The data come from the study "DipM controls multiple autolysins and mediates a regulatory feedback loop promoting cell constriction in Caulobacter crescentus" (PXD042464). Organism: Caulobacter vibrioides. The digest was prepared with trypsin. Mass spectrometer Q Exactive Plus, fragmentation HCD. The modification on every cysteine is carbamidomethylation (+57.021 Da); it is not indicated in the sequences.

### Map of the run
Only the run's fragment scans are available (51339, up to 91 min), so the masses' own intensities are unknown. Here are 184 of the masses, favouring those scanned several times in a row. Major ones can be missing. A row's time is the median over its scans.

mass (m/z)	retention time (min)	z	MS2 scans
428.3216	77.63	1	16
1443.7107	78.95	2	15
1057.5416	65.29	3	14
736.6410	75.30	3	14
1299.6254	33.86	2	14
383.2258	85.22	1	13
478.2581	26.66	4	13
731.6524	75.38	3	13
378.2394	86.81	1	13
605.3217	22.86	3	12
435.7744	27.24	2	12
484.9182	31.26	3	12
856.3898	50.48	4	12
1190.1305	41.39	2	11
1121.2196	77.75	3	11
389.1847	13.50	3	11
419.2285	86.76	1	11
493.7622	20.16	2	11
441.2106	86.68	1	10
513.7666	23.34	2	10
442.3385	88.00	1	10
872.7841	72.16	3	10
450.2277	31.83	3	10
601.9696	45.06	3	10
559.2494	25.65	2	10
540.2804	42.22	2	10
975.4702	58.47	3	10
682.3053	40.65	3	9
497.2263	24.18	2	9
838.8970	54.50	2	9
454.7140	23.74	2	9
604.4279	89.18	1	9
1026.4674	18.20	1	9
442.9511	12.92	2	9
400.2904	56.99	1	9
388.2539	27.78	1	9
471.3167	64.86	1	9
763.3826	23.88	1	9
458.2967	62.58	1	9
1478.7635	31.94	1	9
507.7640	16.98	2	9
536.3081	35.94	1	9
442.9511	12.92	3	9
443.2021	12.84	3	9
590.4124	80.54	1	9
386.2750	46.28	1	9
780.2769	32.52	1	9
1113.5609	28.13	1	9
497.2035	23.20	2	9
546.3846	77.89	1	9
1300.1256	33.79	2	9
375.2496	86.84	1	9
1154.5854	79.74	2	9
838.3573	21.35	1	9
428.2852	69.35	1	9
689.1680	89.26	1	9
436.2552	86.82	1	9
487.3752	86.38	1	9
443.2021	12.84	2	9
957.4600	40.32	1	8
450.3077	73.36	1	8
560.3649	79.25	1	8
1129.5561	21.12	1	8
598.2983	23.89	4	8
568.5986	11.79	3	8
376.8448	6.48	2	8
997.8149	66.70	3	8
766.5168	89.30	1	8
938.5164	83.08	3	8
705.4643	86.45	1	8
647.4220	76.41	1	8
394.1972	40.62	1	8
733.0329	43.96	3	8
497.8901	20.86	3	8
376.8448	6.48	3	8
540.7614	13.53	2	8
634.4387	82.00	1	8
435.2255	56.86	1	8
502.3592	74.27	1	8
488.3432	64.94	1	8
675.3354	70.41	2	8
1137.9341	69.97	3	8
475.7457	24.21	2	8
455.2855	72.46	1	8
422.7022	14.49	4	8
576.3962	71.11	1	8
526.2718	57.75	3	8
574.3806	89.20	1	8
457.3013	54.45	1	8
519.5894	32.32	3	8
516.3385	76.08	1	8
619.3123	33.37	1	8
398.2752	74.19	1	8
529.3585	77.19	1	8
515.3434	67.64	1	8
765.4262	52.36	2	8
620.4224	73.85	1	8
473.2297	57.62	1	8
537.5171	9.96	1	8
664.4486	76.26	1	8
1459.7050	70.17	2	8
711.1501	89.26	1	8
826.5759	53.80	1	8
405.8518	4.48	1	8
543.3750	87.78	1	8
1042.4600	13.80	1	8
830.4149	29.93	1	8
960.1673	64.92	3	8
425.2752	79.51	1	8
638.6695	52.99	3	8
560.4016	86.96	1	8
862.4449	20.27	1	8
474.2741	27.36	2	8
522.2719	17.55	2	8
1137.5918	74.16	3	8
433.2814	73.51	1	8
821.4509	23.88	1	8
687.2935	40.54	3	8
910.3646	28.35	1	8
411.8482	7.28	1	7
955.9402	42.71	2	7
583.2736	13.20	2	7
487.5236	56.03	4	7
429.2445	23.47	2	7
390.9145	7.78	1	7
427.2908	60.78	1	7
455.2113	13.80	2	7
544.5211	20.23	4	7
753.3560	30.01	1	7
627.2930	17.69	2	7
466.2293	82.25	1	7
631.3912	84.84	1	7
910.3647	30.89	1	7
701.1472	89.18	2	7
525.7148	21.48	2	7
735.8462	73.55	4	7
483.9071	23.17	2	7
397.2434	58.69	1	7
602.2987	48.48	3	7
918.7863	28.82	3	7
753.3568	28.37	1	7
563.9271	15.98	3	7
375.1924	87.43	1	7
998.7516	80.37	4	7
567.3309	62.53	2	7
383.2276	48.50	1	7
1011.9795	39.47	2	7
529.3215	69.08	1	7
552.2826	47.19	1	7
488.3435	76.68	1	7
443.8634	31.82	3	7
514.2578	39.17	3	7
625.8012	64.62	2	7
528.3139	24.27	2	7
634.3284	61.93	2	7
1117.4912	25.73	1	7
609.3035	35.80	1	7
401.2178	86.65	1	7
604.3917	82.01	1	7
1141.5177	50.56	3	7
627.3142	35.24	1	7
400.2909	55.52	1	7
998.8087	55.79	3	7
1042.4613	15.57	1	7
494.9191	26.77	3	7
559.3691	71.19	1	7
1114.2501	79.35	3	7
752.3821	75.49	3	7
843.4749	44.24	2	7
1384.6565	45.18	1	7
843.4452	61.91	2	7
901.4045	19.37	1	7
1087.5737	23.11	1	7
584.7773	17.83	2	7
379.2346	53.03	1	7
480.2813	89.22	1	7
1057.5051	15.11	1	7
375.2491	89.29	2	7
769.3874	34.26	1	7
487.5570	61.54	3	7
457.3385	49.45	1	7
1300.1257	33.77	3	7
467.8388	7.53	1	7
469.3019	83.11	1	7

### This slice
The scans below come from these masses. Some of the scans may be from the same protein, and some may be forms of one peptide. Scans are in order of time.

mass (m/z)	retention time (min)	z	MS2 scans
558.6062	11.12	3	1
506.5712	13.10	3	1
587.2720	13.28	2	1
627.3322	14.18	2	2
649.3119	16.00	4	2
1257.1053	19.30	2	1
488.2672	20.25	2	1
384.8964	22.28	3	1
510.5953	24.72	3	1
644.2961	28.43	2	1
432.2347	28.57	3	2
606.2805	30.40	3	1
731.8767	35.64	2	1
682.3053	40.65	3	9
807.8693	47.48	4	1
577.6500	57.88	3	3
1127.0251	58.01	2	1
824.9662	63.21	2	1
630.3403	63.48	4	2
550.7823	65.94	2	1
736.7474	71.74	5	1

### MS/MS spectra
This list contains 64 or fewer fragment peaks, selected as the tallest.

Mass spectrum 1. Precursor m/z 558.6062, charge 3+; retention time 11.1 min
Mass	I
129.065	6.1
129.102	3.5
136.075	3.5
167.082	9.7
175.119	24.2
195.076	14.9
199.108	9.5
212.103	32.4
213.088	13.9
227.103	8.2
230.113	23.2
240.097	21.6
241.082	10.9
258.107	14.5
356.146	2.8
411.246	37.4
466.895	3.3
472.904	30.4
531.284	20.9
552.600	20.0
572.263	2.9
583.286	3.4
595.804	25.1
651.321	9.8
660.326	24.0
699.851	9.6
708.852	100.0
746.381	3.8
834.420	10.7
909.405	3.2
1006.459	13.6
Rank 1: QEPEEARPGPGDHVR 99%
Peak annotations: [(175.12, "y1"), (199.11, "int EP-CO"), (212.10, "int GPG"), (227.10, "int EP"), (230.11, "a2"), (240.10, "b2-H2O"), (241.08, "b2-NH3"), (258.11, "b2"), (356.15, "int EPE"), (411.25, "y3"), (472.90, "y13^3+"), (531.28, "y10^2+"), (552.60, "precursor-H2O^3+"), (583.29, "int PEEAR"), (595.80, "y11^2+"), (651.32, "y12-H2O^2+"), (660.33, "y12^2+"), (699.85, "y13-H2O^2+"), (708.85, "y13^2+"), (834.42, "y8")]

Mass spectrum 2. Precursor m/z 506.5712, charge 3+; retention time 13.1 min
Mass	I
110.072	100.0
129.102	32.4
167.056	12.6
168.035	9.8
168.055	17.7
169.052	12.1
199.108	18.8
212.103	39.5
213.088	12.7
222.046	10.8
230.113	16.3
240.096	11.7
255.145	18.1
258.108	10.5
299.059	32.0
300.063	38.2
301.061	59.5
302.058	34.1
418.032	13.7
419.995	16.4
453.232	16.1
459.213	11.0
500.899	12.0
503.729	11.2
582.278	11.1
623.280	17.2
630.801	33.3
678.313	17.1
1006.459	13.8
Compared with scan 1, this peptide measures about 156.11 Da lighter. The peaks in common include scan 1's b2. Shifted by that mass, divided by the ion's charge: scan 1's y3 to 255.15 (y2 here), y8 to 678.31 (y7 here), y10^2+ to 453.23 (y9^2+ here), y12^2+ to 582.28 (y11^2+ here), y13^2+ to 630.80 (y12^2+ here).
Rank 1: QEPEEARPGPGDHV 90%
Peak annotations: [(110.07, "immonium H"), (212.10, "int GPG"), (230.11, "a2"), (240.10, "b2-H2O"), (255.15, "y2"), (258.11, "b2"), (453.23, "y9^2+"), (500.90, "precursor-NH3^3+"), (582.28, "y11^2+"), (623.28, "b12-H2O^2+"), (630.80, "y12^2+"), (678.31, "y7")]

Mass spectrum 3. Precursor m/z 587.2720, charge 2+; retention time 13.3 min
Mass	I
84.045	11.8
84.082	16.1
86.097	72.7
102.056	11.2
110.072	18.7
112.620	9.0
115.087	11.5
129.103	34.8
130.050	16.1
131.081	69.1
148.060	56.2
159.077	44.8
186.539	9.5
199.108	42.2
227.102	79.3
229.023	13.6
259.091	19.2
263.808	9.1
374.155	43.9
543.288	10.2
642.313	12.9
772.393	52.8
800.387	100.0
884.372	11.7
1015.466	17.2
Rank 1: SALDRQEPEE 80%
Peak annotations: [(84.05, "immonium E-H2O"), (86.10, "immonium L/I"), (102.06, "immonium E"), (130.05, "y1-H2O"), (131.08, "a2"), (148.06, "y1"), (159.08, "b2"), (199.11, "int EP-CO"), (227.10, "int EP"), (259.09, "y2-H2O"), (374.16, "y3"), (543.29, "b5"), (772.39, "a7"), (800.39, "b7"), (884.37, "y7-H2O"), (1015.47, "y8")]

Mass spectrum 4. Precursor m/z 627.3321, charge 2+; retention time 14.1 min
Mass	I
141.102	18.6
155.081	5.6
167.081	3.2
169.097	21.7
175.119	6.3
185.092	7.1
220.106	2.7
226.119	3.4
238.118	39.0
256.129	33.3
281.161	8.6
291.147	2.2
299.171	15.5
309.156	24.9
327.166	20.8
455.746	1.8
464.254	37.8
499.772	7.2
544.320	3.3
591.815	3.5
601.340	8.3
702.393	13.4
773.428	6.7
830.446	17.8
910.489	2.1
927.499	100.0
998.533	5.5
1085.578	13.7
Rank 1: APSAPGATGAAVQR 99%
Peak annotations: [(141.10, "a2"), (155.08, "int PG"), (167.08, "int PS-H2O"), (169.10, "b2"), (175.12, "y1"), (185.09, "int PS"), (226.12, "int APG"), (238.12, "b3-H2O"), (256.13, "b3"), (299.17, "a4"), (309.16, "b4-H2O"), (327.17, "b4"), (455.75, "y10-NH3^2+"), (464.25, "y10^2+"), (499.77, "y11^2+"), (544.32, "y5"), (591.82, "y13^2+"), (601.34, "y6"), (702.39, "y7"), (773.43, "y8"), (830.45, "y9"), (927.50, "y10"), (998.53, "y11"), (1085.58, "y12")]

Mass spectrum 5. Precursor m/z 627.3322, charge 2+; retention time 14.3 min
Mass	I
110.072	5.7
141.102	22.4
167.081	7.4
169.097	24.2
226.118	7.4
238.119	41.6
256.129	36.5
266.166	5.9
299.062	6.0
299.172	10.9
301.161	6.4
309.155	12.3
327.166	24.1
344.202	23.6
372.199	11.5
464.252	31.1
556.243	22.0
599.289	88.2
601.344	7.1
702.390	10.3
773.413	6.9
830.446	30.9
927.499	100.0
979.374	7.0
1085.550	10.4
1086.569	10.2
Same precursor as scan 4 and at about the same time. Shared peaks include that scan's b3, b4, y6, y7, y8, y9, y10 and y10^2+.
Rank 1: APSAPGATGAAVQR 99%
Peak annotations: [(141.10, "a2"), (169.10, "b2"), (226.12, "int APG"), (238.12, "b3-H2O"), (256.13, "b3"), (299.17, "a4"), (309.16, "b4-H2O"), (327.17, "b4"), (464.25, "y10^2+"), (601.34, "y6"), (702.39, "y7"), (773.41, "y8"), (830.45, "y9"), (927.50, "y10")]

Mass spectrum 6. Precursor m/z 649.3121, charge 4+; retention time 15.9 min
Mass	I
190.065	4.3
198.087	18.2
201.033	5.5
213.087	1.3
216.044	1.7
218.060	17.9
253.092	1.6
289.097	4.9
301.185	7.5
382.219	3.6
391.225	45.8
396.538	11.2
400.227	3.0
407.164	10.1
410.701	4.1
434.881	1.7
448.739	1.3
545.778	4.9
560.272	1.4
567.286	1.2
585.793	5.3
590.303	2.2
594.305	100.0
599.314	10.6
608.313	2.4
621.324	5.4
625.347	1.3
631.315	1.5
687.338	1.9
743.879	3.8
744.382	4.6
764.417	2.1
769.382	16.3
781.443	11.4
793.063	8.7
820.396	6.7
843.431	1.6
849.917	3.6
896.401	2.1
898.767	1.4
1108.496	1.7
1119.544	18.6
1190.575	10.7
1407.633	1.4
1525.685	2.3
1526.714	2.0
Rank 1: GCAPQRPEPDLADPGHDPQRPAGR 90%
Peak annotations: [(190.07, "a2"), (213.09, "int PD"), (218.06, "b2"), (253.09, "int HD"), (289.10, "b3"), (382.22, "y4-H2O"), (391.23, "y7^2+"), (396.54, "y11^3+"), (400.23, "y4"), (407.16, "int DPGH"), (434.88, "y12^3+"), (448.74, "y8^2+"), (545.78, "y10^2+"), (585.79, "y11-NH3^2+"), (594.31, "y11^2+"), (608.31, "int PQRPE"), (687.34, "y13^2+"), (743.88, "y14^2+"), (744.38, "y14^2+ 13C"), (764.42, "y7-NH3"), (769.38, "y21^3+"), (781.44, "y7"), (793.06, "y22^3+"), (849.92, "y16^2+"), (896.40, "b8"), (1407.63, "b13")]

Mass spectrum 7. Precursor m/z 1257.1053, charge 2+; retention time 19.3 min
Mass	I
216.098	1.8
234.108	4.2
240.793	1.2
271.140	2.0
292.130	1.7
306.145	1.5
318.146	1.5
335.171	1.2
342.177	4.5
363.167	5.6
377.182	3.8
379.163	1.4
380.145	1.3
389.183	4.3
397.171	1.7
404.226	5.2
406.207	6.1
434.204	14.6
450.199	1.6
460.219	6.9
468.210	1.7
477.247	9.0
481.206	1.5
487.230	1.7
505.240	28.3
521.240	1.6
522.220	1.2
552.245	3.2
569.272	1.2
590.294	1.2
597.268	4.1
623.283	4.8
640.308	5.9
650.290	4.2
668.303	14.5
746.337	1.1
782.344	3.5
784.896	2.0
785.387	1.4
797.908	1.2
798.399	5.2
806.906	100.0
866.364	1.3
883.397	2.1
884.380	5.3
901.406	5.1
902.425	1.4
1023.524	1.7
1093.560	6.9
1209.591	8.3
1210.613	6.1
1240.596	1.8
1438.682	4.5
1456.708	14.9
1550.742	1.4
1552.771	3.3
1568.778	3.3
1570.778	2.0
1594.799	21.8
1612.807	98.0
Rank 1: unidentified

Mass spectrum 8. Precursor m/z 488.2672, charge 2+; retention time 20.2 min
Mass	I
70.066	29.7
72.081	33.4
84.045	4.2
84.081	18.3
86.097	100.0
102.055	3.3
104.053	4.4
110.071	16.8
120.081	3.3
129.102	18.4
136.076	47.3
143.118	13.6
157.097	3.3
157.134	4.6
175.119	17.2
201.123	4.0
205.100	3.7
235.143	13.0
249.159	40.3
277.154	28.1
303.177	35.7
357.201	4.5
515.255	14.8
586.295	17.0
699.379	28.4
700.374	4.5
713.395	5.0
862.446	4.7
Rank 1: IYIAPDQR 90%; else LYIAPENR 10%
More than one peptide fits the precursor and some of the fragments.
Peak annotations, taking the likeliest candidate: [(70.07, "immonium P"), (84.05, "immonium Q-NH3"), (86.10, "immonium L/I"), (136.08, "immonium Y"), (175.12, "y1"), (249.16, "a2"), (277.15, "b2"), (303.18, "y2"), (515.26, "y4"), (586.30, "y5"), (699.38, "y6"), (862.45, "y7")]

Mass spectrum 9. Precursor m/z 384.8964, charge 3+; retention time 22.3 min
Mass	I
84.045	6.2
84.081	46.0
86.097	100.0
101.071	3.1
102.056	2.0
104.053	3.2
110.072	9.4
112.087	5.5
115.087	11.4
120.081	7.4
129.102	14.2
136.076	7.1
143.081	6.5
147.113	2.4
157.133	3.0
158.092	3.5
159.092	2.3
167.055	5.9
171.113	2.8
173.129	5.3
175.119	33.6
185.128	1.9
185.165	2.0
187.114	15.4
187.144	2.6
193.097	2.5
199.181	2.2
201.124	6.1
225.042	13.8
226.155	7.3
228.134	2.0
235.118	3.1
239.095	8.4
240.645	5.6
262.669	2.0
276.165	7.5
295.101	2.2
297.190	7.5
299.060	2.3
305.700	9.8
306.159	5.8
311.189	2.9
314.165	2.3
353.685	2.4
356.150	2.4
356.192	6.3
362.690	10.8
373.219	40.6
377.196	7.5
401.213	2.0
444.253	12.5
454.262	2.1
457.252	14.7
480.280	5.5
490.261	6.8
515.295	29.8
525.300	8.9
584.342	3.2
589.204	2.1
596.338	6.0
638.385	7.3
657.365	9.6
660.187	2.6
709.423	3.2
Rank 1: PKIDLAAAPTR 98%
Peak annotations: [(84.08, "immonium K-NH3"), (86.10, "immonium L/I"), (112.09, "immonium R-NH3"), (115.09, "int AA-CO"), (143.08, "int AA"), (157.13, "int LA-CO"), (158.09, "y1-NH3"), (175.12, "y1"), (185.13, "int LA"), (187.11, "y3^2+"), (226.16, "b2"), (276.17, "y2"), (311.19, "b6-NH3^2+"), (356.19, "y3-NH3"), (373.22, "y3"), (444.25, "y4"), (454.26, "b4"), (515.30, "y5"), (638.39, "b6"), (709.42, "b7")]
Probably mixed in: ISLPNAR (2+, m/z 385.73): b2 201.12, y4 457.25, b5 525.30, b6 596.34, y6 657.37

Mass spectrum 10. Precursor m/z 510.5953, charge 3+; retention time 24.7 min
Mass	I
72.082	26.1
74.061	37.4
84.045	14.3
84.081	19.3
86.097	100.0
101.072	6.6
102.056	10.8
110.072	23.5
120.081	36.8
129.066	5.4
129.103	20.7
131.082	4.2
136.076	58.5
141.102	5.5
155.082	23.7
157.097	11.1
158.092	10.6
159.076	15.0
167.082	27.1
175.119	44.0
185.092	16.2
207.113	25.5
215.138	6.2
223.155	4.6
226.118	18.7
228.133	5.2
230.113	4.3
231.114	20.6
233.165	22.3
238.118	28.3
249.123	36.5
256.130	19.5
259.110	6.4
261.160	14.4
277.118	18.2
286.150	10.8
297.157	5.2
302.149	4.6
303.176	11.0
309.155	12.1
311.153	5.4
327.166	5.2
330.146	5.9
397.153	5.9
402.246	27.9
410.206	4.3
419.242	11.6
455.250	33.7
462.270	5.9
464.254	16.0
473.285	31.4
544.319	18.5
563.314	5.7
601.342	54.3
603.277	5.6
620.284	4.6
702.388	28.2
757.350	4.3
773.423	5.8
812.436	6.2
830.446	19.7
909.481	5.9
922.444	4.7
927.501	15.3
Relative to scan 5, this peptide measures about 276.11 Da heavier. Shared peaks include that scan's y6, y7, y8, y9, y10 and y10^2+. Moved by the same mass: scan 5's b4 to 603.28 (b6 here).
Rank 1: EFAPSAPGATGAAVQR 99%
Peak annotations: [(72.08, "immonium V"), (74.06, "immonium T"), (84.05, "immonium E-H2O"), (101.07, "immonium Q"), (102.06, "a1"), (120.08, "immonium F"), (129.07, "int GA"), (131.08, "int SA-CO"), (155.08, "int PG"), (157.10, "int PS-CO"), (158.09, "y1-NH3"), (159.08, "int SA"), (167.08, "int PS-H2O"), (175.12, "y1"), (185.09, "int PS"), (226.12, "int APG"), (228.13, "int VQ"), (230.11, "int GAT"), (238.12, "int APS-H2O"), (249.12, "a2"), (256.13, "int APS"), (259.11, "b2-H2O"), (277.12, "b2"), (286.15, "y2-NH3"), (297.16, "int APGA"), (303.18, "y2"), (327.17, "int APSA"), (330.15, "b3-H2O"), (402.25, "y3"), (410.21, "int PSAPG"), (455.25, "y10-H2O^2+"), (464.25, "y10^2+"), (473.29, "y4"), (544.32, "y5"), (601.34, "y6"), (603.28, "b6"), (702.39, "y7"), (757.35, "b8"), (773.42, "y8"), (812.44, "y9-H2O"), (830.45, "y9"), (909.48, "y10-H2O"), (927.50, "y10")]

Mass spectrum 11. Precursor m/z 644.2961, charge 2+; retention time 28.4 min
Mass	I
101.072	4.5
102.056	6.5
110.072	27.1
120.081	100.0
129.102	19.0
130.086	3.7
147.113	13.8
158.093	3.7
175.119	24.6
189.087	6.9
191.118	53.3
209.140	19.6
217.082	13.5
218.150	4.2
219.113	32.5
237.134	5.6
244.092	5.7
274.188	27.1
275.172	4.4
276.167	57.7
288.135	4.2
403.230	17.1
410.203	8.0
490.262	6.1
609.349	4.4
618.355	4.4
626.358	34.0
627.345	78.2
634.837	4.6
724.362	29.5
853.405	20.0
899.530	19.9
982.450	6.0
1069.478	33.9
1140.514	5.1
Rank 1: FASEESFVDTR 99%
Peak annotations: [(102.06, "immonium E"), (120.08, "immonium F"), (158.09, "y1-NH3"), (175.12, "y1"), (189.09, "int SE-CO"), (191.12, "a2"), (217.08, "int SE"), (219.11, "b2"), (276.17, "y2"), (288.14, "b3-H2O"), (490.26, "y4"), (724.36, "y6"), (853.41, "y7"), (982.45, "y8"), (1069.48, "y9"), (1140.51, "y10")]

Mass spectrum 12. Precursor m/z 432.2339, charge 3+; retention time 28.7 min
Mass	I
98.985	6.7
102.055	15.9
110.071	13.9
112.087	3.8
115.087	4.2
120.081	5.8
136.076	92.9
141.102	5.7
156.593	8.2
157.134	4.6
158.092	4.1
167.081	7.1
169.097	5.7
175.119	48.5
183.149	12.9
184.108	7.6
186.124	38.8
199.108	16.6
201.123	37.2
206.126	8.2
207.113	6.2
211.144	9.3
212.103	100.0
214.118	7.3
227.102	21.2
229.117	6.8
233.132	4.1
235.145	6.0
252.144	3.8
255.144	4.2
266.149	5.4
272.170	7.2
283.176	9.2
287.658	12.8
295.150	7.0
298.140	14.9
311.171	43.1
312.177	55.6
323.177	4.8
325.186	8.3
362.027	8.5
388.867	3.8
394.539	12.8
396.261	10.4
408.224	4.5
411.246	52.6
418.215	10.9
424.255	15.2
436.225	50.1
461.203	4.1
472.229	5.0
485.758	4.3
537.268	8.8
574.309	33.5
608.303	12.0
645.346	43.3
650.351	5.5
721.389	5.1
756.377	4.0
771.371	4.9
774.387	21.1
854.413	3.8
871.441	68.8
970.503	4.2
Rank 1: LPNVPEAYVHR 99%
Peak annotations: [(102.06, "immonium E"), (110.07, "immonium H"), (112.09, "immonium R-NH3"), (136.08, "immonium Y"), (156.59, "y2^2+"), (158.09, "y1-NH3"), (175.12, "y1"), (183.15, "a2"), (184.11, "int PN-CO"), (186.12, "int NV-CO"), (199.11, "int PE-CO"), (206.13, "y3^2+"), (211.14, "b2"), (212.10, "int PN"), (214.12, "int NV"), (227.10, "int PE"), (287.66, "y4^2+"), (295.15, "y2-NH3"), (298.14, "int PEA"), (311.17, "int PNV"), (312.18, "y2"), (323.18, "y5^2+"), (325.19, "b3"), (394.54, "y10^3+"), (396.26, "a4"), (408.22, "int PNVP"), (411.25, "y3"), (424.26, "b4"), (436.23, "y7^2+"), (461.20, "int PEAY"), (485.76, "y8^2+"), (537.27, "int PNVPE"), (574.31, "y4"), (608.30, "int PNVPEA"), (645.35, "y5"), (650.35, "b6"), (721.39, "b7"), (756.38, "y6-H2O"), (774.39, "y6"), (854.41, "y7-NH3"), (871.44, "y7"), (970.50, "y8")]

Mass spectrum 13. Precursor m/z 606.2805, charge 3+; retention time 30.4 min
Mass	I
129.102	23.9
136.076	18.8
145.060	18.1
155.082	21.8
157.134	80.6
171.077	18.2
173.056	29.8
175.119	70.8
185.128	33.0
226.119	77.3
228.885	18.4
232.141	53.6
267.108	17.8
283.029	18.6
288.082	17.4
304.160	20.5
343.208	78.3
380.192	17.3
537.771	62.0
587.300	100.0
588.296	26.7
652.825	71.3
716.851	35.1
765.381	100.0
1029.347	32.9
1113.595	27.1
Rank 1: DGDPQMVWTPTREER 99%
Peak annotations: [(145.06, "a2"), (173.06, "b2"), (175.12, "y1"), (226.12, "int PQ"), (288.08, "b3"), (304.16, "y2"), (537.77, "y8^2+"), (587.30, "y9^2+"), (652.83, "y10^2+"), (716.85, "y11^2+"), (765.38, "y12^2+")]

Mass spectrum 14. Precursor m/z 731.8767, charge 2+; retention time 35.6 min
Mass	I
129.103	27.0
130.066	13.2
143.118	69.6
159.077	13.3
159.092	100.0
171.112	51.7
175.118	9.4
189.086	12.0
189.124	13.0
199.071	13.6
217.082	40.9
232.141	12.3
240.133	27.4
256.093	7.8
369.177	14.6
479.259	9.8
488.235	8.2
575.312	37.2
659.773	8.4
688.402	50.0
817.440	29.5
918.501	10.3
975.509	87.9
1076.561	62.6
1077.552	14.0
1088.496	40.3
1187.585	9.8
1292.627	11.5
Rank 1: GLSETGTEITELGR 99%
Peak annotations: [(143.12, "a2"), (159.08, "int TG"), (171.11, "b2"), (175.12, "y1"), (189.09, "int SE-CO"), (199.07, "int SE-H2O"), (217.08, "int SE"), (232.14, "y2"), (240.13, "b3-H2O"), (369.18, "b4-H2O"), (479.26, "y9-H2O^2+"), (488.24, "b5"), (575.31, "y5"), (688.40, "y6"), (817.44, "y7"), (918.50, "y8"), (975.51, "y9"), (1076.56, "y10"), (1187.59, "y11-H2O"), (1292.63, "y12")]

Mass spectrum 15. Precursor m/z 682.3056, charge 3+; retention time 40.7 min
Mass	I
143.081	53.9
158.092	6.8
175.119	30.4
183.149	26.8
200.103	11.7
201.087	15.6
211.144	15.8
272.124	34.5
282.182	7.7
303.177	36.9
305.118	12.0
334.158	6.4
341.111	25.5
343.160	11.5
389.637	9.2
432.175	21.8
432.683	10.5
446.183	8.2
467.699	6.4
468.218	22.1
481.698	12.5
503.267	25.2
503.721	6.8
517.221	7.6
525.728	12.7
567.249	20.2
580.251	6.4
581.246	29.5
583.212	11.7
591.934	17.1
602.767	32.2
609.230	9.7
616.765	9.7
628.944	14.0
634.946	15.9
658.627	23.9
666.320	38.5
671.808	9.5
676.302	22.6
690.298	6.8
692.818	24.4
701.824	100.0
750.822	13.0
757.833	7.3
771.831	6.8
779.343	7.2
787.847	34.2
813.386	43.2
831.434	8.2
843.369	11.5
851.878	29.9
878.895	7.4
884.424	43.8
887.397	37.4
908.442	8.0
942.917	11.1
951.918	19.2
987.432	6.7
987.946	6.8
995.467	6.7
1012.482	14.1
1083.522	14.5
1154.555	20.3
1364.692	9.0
Rank 1: no reliable match

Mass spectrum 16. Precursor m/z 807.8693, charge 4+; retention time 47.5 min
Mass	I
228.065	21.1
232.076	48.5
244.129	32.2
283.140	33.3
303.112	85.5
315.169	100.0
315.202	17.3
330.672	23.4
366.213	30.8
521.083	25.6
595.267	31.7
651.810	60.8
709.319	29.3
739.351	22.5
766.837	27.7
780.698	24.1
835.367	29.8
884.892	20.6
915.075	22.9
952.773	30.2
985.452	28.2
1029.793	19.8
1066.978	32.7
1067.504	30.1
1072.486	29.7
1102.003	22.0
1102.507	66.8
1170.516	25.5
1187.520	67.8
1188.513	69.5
Rank 1: AACALECIHAYSLVHDDLPAMDDDDVRR 90%
Peak annotations: [(303.11, "b3"), (330.67, "y5^2+"), (595.27, "y10^2+"), (651.81, "y11^2+"), (709.32, "y12^2+"), (766.84, "y13^2+"), (780.70, "y20^3+"), (835.37, "y14^2+"), (884.89, "y15^2+"), (1102.00, "y19^2+"), (1170.52, "y20^2+")]

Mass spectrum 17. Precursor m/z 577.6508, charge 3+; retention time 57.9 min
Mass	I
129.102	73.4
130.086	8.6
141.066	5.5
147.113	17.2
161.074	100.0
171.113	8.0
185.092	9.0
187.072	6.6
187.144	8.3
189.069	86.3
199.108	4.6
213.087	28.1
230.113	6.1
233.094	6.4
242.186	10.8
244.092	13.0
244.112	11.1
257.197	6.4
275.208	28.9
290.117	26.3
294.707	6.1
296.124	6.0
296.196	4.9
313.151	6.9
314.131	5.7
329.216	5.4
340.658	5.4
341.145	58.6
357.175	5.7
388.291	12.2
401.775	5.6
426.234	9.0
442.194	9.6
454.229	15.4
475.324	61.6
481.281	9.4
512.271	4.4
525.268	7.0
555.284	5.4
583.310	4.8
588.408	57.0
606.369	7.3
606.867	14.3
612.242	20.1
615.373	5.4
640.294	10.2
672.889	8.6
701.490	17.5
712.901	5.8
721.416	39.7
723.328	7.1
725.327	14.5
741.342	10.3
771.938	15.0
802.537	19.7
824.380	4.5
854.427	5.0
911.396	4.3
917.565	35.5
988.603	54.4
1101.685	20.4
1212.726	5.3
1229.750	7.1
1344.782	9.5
Rank 1: GMTPDQLADTLISLKK 99%
Peak annotations: [(129.10, "y1-H2O"), (130.09, "y1-NH3"), (147.11, "y1"), (161.07, "a2"), (171.11, "int TP-CO"), (185.09, "int PD-CO"), (187.07, "int AD"), (189.07, "b2"), (199.11, "int TP"), (213.09, "int PD"), (233.09, "int MT"), (242.19, "int LK"), (244.09, "int DQ"), (257.20, "y2-H2O"), (275.21, "y2"), (290.12, "b3"), (294.71, "y5^2+"), (329.22, "int SLK"), (341.15, "int PDQ"), (357.18, "int DQL"), (388.29, "y3"), (401.78, "y7^2+"), (442.19, "int TPDQ"), (454.23, "int PDQL"), (475.32, "y4"), (481.28, "y13^3+"), (525.27, "int PDQLA"), (588.41, "y5"), (606.37, "y11-H2O^2+"), (606.87, "y11-NH3^2+"), (612.24, "b6-H2O"), (615.37, "y11^2+"), (640.29, "int PDQLAD"), (672.89, "y12^2+"), (701.49, "y6"), (712.90, "y13-NH3^2+"), (721.42, "y13^2+"), (725.33, "b7-H2O"), (771.94, "y14^2+"), (802.54, "y7"), (911.40, "b9-H2O"), (917.57, "y8"), (988.60, "y9"), (1101.69, "y10"), (1212.73, "y11-NH3"), (1229.75, "y11"), (1344.78, "y12")]

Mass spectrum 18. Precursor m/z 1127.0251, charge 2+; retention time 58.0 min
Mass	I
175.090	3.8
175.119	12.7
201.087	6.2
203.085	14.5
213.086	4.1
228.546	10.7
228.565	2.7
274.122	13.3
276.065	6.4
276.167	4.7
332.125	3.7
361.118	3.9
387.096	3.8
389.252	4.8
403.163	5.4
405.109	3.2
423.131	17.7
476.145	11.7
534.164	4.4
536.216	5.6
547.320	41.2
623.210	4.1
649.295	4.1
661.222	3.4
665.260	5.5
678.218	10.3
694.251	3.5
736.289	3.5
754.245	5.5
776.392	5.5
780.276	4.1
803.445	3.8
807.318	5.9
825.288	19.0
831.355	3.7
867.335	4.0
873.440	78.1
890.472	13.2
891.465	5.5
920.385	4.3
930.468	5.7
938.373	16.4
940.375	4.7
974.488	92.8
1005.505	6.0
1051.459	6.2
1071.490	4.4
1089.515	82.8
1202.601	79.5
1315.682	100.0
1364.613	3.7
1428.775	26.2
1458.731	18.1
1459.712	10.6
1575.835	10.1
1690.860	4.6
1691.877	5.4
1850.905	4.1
Rank 1: AMAECDFILIDTPGGDSAITR 99%
Peak annotations: [(175.09, "a2"), (175.12, "y1"), (201.09, "int AE"), (203.09, "b2"), (274.12, "b3"), (276.07, "int CD"), (276.17, "y2"), (332.13, "int MAE"), (361.12, "int AEC"), (387.10, "int ECD-H2O"), (389.25, "y3"), (403.16, "b4"), (405.11, "int ECD"), (423.13, "int CDF"), (476.15, "int AECD"), (536.22, "int CDFI"), (547.32, "y5"), (678.22, "b6"), (776.39, "y8"), (825.29, "b7"), (873.44, "y9"), (938.37, "b8"), (974.49, "y10"), (1051.46, "b9"), (1089.52, "y11"), (1202.60, "y12"), (1315.68, "y13"), (1428.78, "y14"), (1575.84, "y15"), (1690.86, "y16"), (1691.88, "y16 13C"), (1850.91, "y17")]

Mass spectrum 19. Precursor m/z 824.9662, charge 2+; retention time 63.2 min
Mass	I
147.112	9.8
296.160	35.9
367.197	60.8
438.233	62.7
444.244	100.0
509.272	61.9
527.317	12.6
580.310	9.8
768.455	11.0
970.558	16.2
Rank 1: (-17.03)-QLAAAAAVADKLVPAEK 99%
Peak annotations: [(147.11, "y1"), (296.16, "b3"), (367.20, "b4"), (438.23, "b5"), (444.24, "y4"), (509.27, "b6"), (580.31, "b7"), (970.56, "y9")]

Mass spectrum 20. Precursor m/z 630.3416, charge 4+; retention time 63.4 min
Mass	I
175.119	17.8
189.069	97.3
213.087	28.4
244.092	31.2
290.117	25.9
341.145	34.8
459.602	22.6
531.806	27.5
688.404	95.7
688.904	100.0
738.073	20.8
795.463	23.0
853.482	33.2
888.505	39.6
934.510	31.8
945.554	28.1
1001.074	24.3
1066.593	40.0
Against scan 17, the neutral mass is about 787.41 Da heavier. The peaks in common include scan 17's b2 and b3. Moved by the same mass, divided by the ion's charge: scan 17's y1 to 934.51 (y7 here), y5^2+ to 688.40 (y11^2+ here), y12^2+ to 1066.59 (y18^2+ here).
Rank 1: GMTPDQLADTLISLKKEQFNLR 90%
Peak annotations: [(175.12, "y1"), (189.07, "b2"), (213.09, "int PD"), (244.09, "int DQ"), (290.12, "b3"), (341.15, "int PDQ"), (531.81, "y8^2+"), (688.40, "y11^2+"), (688.90, "y11^2+ 13C"), (888.51, "y15^2+"), (934.51, "y7"), (1066.59, "y18^2+")]

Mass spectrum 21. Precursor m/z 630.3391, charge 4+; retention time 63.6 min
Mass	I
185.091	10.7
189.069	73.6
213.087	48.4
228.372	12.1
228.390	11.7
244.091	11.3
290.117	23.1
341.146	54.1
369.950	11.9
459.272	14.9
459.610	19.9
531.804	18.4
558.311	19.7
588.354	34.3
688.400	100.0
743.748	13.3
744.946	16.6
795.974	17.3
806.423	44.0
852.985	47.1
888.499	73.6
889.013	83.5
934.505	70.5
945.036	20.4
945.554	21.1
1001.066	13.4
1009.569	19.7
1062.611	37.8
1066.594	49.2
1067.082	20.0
The same precursor as scan 20 and at about the same time. The peaks in common include that scan's b2, b3, y7, y8^2+, y11^2+, y15^2+ and y18^2+.
Rank 1: GMTPDQLADTLISLKKEQFNLR 99%
Peak annotations: [(185.09, "int PD-CO"), (189.07, "b2"), (213.09, "int PD"), (244.09, "int DQ"), (290.12, "b3"), (341.15, "int PDQ"), (459.27, "y11^3+"), (459.61, "y11^3+ 13C"), (531.80, "y8^2+"), (588.35, "y9^2+"), (688.40, "y11^2+"), (743.75, "y19^3+"), (744.95, "y12^2+"), (806.42, "y6"), (852.99, "y14^2+"), (888.50, "y15^2+"), (934.51, "y7"), (945.04, "y16^2+"), (1062.61, "y8"), (1066.59, "y18^2+")]

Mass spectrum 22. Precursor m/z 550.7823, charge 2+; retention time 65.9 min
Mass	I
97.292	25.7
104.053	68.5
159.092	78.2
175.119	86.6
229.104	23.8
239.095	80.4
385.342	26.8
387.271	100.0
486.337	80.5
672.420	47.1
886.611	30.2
Rank 1: (-17.03)-QAMDWVVLR 99%
Peak annotations: [(104.05, "immonium M"), (159.09, "immonium W"), (175.12, "y1"), (387.27, "y3"), (486.34, "y4"), (672.42, "y5")]

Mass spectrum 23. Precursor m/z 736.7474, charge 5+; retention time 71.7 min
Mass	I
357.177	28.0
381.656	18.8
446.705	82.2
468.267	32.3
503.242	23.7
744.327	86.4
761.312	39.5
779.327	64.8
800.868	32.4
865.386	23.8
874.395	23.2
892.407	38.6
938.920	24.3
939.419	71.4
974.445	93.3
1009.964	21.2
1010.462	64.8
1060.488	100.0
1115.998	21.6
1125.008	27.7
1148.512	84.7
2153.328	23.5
Rank 1: QYDEATAILAGDALQTAAFEIMAHPDTHDDGHVR 90%
Peak annotations: [(357.18, "int LAGD"), (468.27, "y4"), (744.33, "y13^2+"), (761.31, "b7-H2O"), (779.33, "b7"), (800.87, "y14^2+"), (865.39, "y15^2+"), (874.40, "b8-H2O"), (892.41, "b8"), (938.92, "y16^2+"), (974.45, "y17^2+"), (1009.96, "y18^2+"), (1060.49, "y19^2+"), (1116.00, "y20-NH3^2+"), (1148.51, "y10")]

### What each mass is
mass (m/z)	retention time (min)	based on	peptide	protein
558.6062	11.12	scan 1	QEPEEARPGPGDHVR	hfsA
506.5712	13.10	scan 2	QEPEEARPGPGDHV	hfsA
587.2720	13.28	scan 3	SALDRQEPEE (uncertain)	hfsA, if the peptide is right
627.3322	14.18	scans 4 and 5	APSAPGATGAAVQR	hfsA
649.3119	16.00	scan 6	GCAPQRPEPDLADPGHDPQRPAGR	hfsA
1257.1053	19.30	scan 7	unlabelled	-
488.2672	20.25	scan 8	IYIAPDQR	Beta-lactamase family protein (A0A0H3C844)
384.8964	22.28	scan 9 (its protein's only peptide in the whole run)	PKIDLAAAPTR	Cupin type-2 domain-containing protein (A0A0H3C6E8) (rests on one peptide)
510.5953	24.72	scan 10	EFAPSAPGATGAAVQR	hfsA
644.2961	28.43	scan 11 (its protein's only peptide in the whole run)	FASEESFVDTR	LptC-related lipopolysaccharide assembly protein (A0A0H3CE40) (rests on one peptide)
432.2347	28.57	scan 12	LPNVPEAYVHR	DEAD-box ATP-dependent RNA helicase RhpA (A0A0H3C5T6)
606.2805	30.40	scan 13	DGDPQMVWTPTREER	Glycosyltransferase family 99 protein WbsX (A0A0H3C4C1)
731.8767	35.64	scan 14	GLSETGTEITELGR	Phosphohydrolase, Icc family (A0A0H3C7L2)
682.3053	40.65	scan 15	unlabelled	-
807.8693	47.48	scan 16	AACALECIHAYSLVHDDLPAMDDDDVRR	Dimethylallyltransferase/geranyltranstransferase (A0A0H3C9P5)
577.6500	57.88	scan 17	GMTPDQLADTLISLKK	rpmC
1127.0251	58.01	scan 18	AMAECDFILIDTPGGDSAITR	mipZ
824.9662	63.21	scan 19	(-17.03)-QLAAAAAVADKLVPAEK	DEAD-box ATP-dependent RNA helicase RhpA (A0A0H3C5T6)
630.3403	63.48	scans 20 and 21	GMTPDQLADTLISLKKEQFNLR	rpmC
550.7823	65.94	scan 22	(-17.03)-QAMDWVVLR	mipZ
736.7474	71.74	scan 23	QYDEATAILAGDALQTAAFEIMAHPDTHDDGHVR	Dimethylallyltransferase/geranyltranstransferase (A0A0H3C9P5)

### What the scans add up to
- Scans 1, 2, 4, 5, 6 and 10: 5 peptides of Holdfast synthesis protein HfsA (hfsA, A0A0H3CCB5). These scans cover residues 341-364, 383-398 and 447-461 of its 512 residues. Scan 3 may belong here too.
- Scans 12 and 19: 2 peptides of DEAD-box ATP-dependent RNA helicase RhpA (CCNA_00878, A0A0H3C5T6). These scans cover residues 322-332 and 378-394 of its 476 residues.
- Scans 16 and 23: 2 peptides of Dimethylallyltransferase/geranyltranstransferase (CCNA_02150, A0A0H3C9P5). These scans cover residues 70-97 and 105-138 of its 294 residues.
- Scans 17, 20 and 21: 2 peptides of Large ribosomal subunit protein uL29 (rpmC, B8H4E2). These scans cover residues 8-29 of its 63 residues.
- Scans 18 and 22: 2 peptides of Division plane positioning ATPase MipZ (mipZ, A0A0H3CA70). These scans cover residues 100-120 and 177-185 of its 278 residues.